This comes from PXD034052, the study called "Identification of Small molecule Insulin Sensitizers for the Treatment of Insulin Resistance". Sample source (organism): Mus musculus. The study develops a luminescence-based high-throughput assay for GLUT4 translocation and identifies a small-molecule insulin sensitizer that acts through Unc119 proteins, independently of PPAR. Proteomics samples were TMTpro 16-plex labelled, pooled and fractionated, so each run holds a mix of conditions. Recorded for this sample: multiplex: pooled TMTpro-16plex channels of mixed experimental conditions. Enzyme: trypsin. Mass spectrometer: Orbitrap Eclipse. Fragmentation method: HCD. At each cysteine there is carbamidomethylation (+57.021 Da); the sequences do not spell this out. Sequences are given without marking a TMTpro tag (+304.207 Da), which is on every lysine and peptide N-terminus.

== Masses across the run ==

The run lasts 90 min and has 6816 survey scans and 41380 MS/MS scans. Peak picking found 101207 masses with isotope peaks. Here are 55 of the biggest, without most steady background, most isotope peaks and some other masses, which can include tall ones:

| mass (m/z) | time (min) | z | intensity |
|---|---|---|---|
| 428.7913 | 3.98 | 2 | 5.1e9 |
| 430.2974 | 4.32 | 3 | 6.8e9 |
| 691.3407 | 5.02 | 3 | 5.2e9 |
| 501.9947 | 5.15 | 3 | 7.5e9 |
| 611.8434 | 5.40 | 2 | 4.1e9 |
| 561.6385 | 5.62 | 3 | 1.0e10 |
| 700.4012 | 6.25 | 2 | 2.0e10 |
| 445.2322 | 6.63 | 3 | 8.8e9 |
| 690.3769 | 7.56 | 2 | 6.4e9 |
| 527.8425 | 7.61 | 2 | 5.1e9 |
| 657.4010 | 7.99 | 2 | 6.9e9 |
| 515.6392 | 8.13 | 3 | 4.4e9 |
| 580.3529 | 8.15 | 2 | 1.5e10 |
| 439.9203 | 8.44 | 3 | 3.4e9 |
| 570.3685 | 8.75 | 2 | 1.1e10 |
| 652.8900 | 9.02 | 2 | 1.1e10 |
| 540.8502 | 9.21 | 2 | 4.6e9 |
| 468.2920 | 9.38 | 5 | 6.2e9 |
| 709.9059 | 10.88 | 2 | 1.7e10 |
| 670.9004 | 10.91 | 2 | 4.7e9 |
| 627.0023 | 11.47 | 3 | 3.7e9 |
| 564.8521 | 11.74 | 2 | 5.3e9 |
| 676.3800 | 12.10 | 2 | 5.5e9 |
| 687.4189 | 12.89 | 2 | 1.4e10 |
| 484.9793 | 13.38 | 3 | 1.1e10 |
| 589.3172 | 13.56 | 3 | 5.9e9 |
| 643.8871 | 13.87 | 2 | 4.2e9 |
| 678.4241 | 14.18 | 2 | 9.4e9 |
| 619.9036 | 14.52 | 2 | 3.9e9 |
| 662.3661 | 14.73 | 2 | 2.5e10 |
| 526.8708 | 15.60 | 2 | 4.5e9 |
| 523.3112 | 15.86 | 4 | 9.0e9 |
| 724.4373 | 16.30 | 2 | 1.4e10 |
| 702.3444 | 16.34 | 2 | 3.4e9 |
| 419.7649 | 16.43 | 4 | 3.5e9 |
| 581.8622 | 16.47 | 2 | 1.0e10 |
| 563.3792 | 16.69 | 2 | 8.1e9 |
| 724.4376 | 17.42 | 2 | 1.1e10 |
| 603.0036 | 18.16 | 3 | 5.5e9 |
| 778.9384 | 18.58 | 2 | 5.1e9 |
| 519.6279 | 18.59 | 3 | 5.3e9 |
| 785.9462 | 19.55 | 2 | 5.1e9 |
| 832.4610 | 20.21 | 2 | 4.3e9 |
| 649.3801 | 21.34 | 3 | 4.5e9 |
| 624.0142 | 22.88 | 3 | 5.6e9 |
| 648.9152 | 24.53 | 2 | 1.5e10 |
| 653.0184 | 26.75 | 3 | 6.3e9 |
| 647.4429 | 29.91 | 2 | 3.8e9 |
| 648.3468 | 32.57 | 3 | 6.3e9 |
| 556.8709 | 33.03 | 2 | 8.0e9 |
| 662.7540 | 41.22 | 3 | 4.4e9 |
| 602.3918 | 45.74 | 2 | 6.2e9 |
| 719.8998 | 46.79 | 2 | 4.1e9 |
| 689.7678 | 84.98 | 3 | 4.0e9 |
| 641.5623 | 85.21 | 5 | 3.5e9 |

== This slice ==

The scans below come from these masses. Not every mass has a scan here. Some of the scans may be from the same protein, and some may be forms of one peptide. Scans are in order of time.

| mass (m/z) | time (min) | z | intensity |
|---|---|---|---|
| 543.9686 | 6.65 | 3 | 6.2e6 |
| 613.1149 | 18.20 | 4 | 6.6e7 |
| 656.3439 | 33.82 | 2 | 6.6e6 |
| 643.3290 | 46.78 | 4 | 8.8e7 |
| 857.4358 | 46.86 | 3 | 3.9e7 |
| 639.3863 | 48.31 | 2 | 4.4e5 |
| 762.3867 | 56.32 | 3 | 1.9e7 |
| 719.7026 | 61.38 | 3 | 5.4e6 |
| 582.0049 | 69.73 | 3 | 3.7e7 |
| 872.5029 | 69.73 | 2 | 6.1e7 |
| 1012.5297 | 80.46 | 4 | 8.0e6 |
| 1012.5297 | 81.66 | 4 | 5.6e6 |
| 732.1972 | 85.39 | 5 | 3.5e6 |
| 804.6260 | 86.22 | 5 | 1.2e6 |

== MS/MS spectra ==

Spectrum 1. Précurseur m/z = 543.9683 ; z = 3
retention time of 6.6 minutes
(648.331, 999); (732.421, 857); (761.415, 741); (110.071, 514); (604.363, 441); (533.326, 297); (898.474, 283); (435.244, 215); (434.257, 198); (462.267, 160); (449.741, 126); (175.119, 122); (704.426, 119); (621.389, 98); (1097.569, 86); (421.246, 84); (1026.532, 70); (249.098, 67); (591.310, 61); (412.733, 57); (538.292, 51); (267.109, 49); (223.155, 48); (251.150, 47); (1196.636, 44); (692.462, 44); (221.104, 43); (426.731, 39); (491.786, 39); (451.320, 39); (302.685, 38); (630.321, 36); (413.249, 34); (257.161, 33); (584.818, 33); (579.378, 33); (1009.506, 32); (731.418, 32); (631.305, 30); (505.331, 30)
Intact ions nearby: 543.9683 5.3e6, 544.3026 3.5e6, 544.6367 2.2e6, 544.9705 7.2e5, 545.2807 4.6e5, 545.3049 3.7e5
Assignment: EVAQHLGESTVR
ID confidence: 99%
Peaks accounted for: y6 648.331, b4 732.421, y7 761.415, imm. H 110.071, b3 604.363, b2 533.326, y8 898.474, b5^2 435.244, b1 434.257, y4 462.267, y8^2 449.741, y1 175.119, a4 704.426, y10 1097.569, y9 1026.532, y5 591.310, precursor-NH3^3 538.292, int(HL-CO) 223.155, int(HL) 251.150, y11 1196.636, b5-NH3^2 426.731, b6^2 491.786, y6-H2O 630.321, y2-NH3 257.161, b8^2 584.818, y9-NH3 1009.506, y6-NH3 631.305, a2 505.331

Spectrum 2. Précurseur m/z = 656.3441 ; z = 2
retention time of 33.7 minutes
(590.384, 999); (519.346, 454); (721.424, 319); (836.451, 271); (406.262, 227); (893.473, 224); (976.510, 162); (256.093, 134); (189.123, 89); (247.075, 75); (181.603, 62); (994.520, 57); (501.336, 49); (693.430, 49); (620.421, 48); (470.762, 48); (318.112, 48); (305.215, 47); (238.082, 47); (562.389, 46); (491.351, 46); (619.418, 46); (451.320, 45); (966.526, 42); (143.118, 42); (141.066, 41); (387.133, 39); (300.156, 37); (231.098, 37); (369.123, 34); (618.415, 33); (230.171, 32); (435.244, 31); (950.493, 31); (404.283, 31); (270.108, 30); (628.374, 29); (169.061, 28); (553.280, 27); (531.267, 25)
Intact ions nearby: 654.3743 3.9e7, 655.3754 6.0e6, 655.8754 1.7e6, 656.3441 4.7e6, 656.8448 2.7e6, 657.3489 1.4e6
Assignment: TIAMDGTEGL
ID confidence: 99%
Peaks accounted for: b3 590.384, b2 519.346, b4 721.424, b5 836.451, b1 406.262, b6 893.473, b7-H2O 976.510, y2 189.123, int(MD) 247.075, b7 994.520, b2-H2O 501.336, a4 693.430, int(AMD) 318.112, whole tag 305.215, a3 562.389, a2 491.351, a7 966.526, y3-H2O 300.156, int(TE) 231.098

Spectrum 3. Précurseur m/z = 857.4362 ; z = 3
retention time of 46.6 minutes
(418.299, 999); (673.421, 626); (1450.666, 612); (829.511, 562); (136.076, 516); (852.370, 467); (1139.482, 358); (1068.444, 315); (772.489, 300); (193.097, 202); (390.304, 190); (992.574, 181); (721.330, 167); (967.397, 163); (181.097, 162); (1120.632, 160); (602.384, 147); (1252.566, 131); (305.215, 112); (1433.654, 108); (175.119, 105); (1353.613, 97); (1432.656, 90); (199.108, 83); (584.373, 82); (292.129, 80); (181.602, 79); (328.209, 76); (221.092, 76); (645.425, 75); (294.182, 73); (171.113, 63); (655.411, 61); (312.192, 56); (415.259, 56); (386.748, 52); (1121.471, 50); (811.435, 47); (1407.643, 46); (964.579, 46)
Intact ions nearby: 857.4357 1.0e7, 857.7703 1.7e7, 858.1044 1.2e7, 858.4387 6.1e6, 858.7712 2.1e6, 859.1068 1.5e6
Assignment: IPSAVGYQPTLATDMGTMQER
ID confidence: 99%
Peaks accounted for: b1 418.299, b4 673.421, y13 1450.666, b6 829.511, imm. Y 136.076, y7 852.370, y10 1139.482, y9 1068.444, b5 772.489, int(GY-CO) 193.097, a1 390.304, b7 992.574, y6 721.330, y8 967.397, int(PT-H2O) 181.097, b8 1120.632, b3 602.384, y11 1252.566, whole tag 305.215, y13-H2O isotope 1433.654, y1 175.119, y12 1353.613, y13-H2O 1432.656, int(PT) 199.108, b3-H2O 584.373, int(YQ) 292.129, int(GY) 221.092, a4 645.425, int(PTL-H2O) 294.182, int(AV) 171.113, b4-H2O 655.411, int(PTL) 312.192, y10-H2O 1121.471, a7 964.579

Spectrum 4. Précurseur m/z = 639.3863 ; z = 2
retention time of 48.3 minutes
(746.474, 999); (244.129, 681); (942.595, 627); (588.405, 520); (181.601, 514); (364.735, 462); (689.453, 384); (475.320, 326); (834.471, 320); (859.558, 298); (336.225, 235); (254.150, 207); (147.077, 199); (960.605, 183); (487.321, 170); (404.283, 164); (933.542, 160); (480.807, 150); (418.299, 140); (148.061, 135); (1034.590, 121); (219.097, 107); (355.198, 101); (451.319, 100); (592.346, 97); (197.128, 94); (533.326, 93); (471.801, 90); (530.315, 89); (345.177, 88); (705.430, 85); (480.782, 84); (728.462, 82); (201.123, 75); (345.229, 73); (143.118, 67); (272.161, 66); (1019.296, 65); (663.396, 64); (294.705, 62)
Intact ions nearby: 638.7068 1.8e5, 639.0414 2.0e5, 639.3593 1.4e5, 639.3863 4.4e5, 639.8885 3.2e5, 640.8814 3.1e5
Assignment: VALTGLTVAE
ID confidence: 99%
Peaks accounted for: b5 746.474, b7-H2O 942.595, b3 588.405, b4 689.453, b2 475.320, b6 859.558, int(LTG-H2O) 254.150, b7 960.605, b1 404.283, y1 148.061, y2 219.097, b5-H2O 728.462, int(TV) 201.123, int(LTG) 272.161

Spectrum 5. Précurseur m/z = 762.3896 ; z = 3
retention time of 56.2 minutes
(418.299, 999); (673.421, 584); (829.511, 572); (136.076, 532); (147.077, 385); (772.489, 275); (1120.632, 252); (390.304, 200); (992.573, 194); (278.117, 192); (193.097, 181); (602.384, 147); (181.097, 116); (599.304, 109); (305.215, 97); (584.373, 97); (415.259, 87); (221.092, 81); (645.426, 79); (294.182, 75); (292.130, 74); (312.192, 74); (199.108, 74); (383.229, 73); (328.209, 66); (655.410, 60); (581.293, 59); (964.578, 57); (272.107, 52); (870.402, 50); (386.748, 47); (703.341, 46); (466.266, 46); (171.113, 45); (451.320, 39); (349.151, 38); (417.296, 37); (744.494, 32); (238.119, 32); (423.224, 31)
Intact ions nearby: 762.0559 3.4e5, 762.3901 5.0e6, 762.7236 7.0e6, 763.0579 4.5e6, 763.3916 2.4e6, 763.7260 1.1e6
Relative to scan 3, this peptide measures about 285.14 Da lighter. Shared peaks include scan 3's b1, b3, b4, b5, b6, b7 and b8.
Assignment: IPSAVGYQPTLATDMGTMQ
ID confidence: 99%
Peaks accounted for: b1 418.299, b4 673.421, b6 829.511, imm. Y 136.076, y1 147.077, b5 772.489, b8 1120.632, a1 390.304, b7 992.573, y2 278.117, int(GY-CO) 193.097, b3 602.384, int(PT-H2O) 181.097, int(PTLATD) 599.304, whole tag 305.215, b3-H2O 584.373, int(GY) 221.092, a4 645.426, int(PTL-H2O) 294.182, int(YQ) 292.130, int(PTL) 312.192, int(PT) 199.108, int(PTLA) 383.229, b4-H2O 655.410, a7 964.578, int(AV) 171.113, int(GYQ) 349.151, a5 744.494

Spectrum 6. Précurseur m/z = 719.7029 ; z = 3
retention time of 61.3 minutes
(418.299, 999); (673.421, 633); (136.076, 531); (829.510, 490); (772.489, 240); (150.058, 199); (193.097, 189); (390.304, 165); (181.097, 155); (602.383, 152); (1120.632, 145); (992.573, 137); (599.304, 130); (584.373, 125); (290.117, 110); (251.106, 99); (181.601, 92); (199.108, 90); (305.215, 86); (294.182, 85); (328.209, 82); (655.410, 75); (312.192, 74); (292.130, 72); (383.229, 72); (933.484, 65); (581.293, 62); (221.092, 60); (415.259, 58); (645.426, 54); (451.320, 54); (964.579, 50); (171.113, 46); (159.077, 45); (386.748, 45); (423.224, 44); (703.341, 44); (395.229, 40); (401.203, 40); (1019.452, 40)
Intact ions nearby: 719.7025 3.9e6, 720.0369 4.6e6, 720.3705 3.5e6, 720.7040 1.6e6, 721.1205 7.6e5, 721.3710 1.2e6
Against scan 5, the neutral mass is about 128.06 Da lighter. The peaks in common include that scan's b1, b3, b4, b5, b6, b7 and b8. Shifted by that mass: that scan's y2 to 150.058 (y1 here).
Assignment: IPSAVGYQPTLATDMGTM
ID confidence: 99%
Peaks accounted for: b1 418.299, b4 673.421, imm. Y 136.076, b6 829.510, b5 772.489, y1 150.058, int(GY-CO) 193.097, a1 390.304, int(PT-H2O) 181.097, b3 602.383, b8 1120.632, b7 992.573, int(PTLATD) 599.304, b3-H2O 584.373, y3-H2O 290.117, y2 251.106, int(PT) 199.108, whole tag 305.215, int(PTL-H2O) 294.182, b4-H2O 655.410, int(PTL) 312.192, int(YQ) 292.130, int(PTLA) 383.229, int(GY) 221.092, a4 645.426, a7 964.579, int(AV) 171.113, int(SA) 159.077, int(LATD) 401.203, y10-H2O 1019.452

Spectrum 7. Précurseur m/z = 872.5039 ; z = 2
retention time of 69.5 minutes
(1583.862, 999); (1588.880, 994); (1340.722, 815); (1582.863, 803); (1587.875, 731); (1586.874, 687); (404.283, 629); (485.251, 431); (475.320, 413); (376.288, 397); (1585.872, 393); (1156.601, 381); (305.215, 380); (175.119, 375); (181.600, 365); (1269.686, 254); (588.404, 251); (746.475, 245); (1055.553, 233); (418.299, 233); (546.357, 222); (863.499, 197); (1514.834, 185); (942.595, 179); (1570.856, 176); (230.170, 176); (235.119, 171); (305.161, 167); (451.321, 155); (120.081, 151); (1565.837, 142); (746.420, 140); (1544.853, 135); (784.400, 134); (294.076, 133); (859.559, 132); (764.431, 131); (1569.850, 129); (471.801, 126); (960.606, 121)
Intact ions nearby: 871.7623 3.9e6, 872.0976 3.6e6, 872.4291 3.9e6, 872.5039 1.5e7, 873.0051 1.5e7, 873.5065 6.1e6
Relative to scan 4, this peptide measures about 466.24 Da heavier. Recurring here: that scan's b1, b2, b3, b5, b6 and b7.
Assignment: VALTGLTVAEYFR
ID confidence: 99%
Peaks accounted for: y12 1340.722, b1 404.283, y3 485.251, b2 475.320, a1 376.288, y10 1156.601, whole tag 305.215, y1 175.119, y11 1269.686, b3 588.404, b5 746.475, y9 1055.553, precursor-H2O^2 863.499, b7-H2O 942.595, y2-NH3 305.161, imm. F 120.081, y6 784.400, b6 859.559, b7 960.606

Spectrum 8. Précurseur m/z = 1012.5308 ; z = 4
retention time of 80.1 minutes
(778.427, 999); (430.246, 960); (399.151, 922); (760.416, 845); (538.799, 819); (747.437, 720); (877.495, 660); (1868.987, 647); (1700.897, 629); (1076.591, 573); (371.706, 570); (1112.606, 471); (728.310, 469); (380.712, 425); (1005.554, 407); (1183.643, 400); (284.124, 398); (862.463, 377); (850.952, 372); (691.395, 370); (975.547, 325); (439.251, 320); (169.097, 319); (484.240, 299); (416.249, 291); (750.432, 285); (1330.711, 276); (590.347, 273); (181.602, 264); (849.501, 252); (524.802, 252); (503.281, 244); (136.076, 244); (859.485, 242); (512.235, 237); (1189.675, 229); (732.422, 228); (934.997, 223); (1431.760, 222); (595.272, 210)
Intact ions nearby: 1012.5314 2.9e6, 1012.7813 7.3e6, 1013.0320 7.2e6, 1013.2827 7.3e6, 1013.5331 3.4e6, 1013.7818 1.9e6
Assignment: GS[+27.9949]ITSVQAIYVPADDLTDPAPATTFAHLDATTVLSR
ID confidence: 35%
Peaks accounted for: b5 778.427, int(PADD) 399.151, b5-H2O 760.416, y7 747.437, b6 877.495, y18 1868.987, y16 1700.897, b8 1076.591, y10 1112.606, b7 1005.554, y11 1183.643, int(PAD) 284.124, y8 862.463, y16^2 850.952, b4 691.395, y9 975.547, int(PA) 169.097, a5 750.432, y12 1330.711, b3 590.347, a6 849.501, imm. Y 136.076, b6-H2O 859.485, int(PADDL) 512.235, b9 1189.675, y18^2 934.997, y13 1431.760

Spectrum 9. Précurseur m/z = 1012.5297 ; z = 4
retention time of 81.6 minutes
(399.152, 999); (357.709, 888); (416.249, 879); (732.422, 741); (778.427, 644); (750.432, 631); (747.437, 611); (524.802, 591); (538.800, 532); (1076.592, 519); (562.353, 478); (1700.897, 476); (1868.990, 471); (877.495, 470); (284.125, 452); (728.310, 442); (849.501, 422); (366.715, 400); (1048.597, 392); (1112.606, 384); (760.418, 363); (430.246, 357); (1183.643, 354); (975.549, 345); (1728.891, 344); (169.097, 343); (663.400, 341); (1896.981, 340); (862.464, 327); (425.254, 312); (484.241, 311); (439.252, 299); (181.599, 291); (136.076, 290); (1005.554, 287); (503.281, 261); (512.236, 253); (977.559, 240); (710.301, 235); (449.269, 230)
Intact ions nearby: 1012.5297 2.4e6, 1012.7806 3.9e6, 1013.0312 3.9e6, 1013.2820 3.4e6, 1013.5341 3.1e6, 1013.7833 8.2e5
Assignment: GSITS[+27.9949]VQAIYVPADDLTDPAPATTFAHLDATTVLSR
ID confidence: 35%
Peaks accounted for: int(PADD) 399.152, b5 778.427, a5 750.432, y7 747.437, b8 1076.592, b3 562.353, y16 1700.897, y18 1868.990, b6 877.495, int(PAD) 284.125, a6 849.501, a8 1048.597, y10 1112.606, b5-H2O 760.418, y11 1183.643, y9 975.549, b4 663.400, y8 862.464, imm. Y 136.076, b7 1005.554, int(PADDL) 512.236, a7 977.559, b2 449.269

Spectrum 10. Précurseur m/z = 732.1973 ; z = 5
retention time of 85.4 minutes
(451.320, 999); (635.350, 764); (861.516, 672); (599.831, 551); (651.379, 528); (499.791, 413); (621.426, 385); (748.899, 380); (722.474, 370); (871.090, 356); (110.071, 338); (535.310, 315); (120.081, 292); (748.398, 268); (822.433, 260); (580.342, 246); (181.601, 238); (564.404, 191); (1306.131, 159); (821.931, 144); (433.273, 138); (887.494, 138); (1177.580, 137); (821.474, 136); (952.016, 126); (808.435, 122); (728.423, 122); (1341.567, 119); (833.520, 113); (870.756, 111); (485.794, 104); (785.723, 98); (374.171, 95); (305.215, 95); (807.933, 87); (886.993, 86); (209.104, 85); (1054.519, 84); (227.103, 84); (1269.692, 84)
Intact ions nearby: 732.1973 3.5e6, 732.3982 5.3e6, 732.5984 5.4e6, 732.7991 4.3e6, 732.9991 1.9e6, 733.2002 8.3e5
Assignment: QFAPIHAEAPEFIEMSVEQEILVTGIK plus a sodium ion in place of a proton (+21.982 Da), site not determined
ID confidence: 90%
Peaks accounted for: y1 451.320, b9^2 635.350, b5 861.516, b8^2 599.831, b3 651.379, b6^2 499.791, y3 621.426, b11^2 isotope 748.899, y4 722.474, imm. H 110.071, b7^2 535.310, imm. F 120.081, b11^2 748.398, b12^2 isotope 822.433, b2 580.342, y2 564.404, b12^2 821.931, b1 433.273, y13^2 isotope 887.494, y12^2 821.474, y10^2 728.423, a5 833.520, int(PEF) 374.171, whole tag 305.215, y13^2 886.993, int(HA) 209.104, int(PE) 227.103, b9 1269.692

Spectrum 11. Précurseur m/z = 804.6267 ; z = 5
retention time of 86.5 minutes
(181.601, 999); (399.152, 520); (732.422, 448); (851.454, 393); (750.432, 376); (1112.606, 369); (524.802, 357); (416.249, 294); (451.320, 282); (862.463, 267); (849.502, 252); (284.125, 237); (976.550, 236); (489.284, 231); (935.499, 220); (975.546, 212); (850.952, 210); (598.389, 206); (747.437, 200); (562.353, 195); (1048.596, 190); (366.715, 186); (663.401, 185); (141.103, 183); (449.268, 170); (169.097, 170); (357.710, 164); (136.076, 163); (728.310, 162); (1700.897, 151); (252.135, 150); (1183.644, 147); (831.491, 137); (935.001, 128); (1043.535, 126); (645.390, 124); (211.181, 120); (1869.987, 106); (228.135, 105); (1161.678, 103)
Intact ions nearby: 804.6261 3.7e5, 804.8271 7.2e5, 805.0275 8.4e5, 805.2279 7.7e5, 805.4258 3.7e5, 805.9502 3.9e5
Assignment: GSITSVQAIYVPADDLTDPAPATTFAHLDATTVLSR
ID confidence: 90%
Peaks accounted for: int(PADD) 399.152, b5-H2O 732.422, y16^2 isotope 851.454, b5 750.432, y10 1112.606, y8 862.463, b6 849.502, int(PAD) 284.125, y9 isotope 976.550, y18^2 isotope 935.499, y9 975.546, y16^2 850.952, y7 747.437, b3 562.353, b8 1048.596, b4 663.401, int(PA-CO) 141.103, b2 449.268, int(PA) 169.097, imm. Y 136.076, y16 1700.897, y11 1183.644, b6-H2O 831.491, y18^2 935.001, b4-H2O 645.390, int(VQ) 228.135, b9 1161.678

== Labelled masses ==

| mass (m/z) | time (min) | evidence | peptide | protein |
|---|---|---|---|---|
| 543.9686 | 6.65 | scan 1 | EVAQHLGESTVR | Atp5f1b |
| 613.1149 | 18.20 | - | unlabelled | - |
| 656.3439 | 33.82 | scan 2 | TIAMDGTEGL | Atp5f1b |
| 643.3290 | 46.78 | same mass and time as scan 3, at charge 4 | IPSAVGYQPTLATDMGTMQER | Atp5f1b |
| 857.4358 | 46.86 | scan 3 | IPSAVGYQPTLATDMGTMQER | Atp5f1b |
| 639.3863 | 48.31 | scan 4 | VALTGLTVAE | Atp5f1b |
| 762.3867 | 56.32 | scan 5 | IPSAVGYQPTLATDMGTMQ | Atp5f1b |
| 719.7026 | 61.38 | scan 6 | IPSAVGYQPTLATDMGTM | Atp5f1b |
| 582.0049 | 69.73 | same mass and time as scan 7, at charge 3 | VALTGLTVAEYFR | Atp5f1b |
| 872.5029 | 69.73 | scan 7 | VALTGLTVAEYFR | Atp5f1b |
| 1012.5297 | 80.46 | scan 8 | GS[+27.9949]ITSVQAIYVPADDLTDPAPATTFAHLDATTVLSR (only a guess) | Atp5f1b, if the peptide is right |
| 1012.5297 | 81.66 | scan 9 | GSITS[+27.9949]VQAIYVPADDLTDPAPATTFAHLDATTVLSR (only a guess) | Atp5f1b, if the peptide is right |
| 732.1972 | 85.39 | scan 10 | QFAPIHAEAPEFIEMSVEQEILVTGIK, carrying a sodium ion in place of a proton (+21.982 Da) at an undetermined site | Atp5f1b |
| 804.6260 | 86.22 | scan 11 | GSITSVQAIYVPADDLTDPAPATTFAHLDATTVLSR | Atp5f1b |

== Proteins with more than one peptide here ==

- Scans 1, 2, 3, 4, 5, 6, 7, 10 and 11: 9 peptides of ATP synthase F(1) complex catalytic subunit beta, mitochondrial (Atp5f1b, P56480). These scans cover residues 98-119, 162-188, 282-294, 325-345 and 352-387 of its 529 residues. Scans 8 and 9 may belong here too.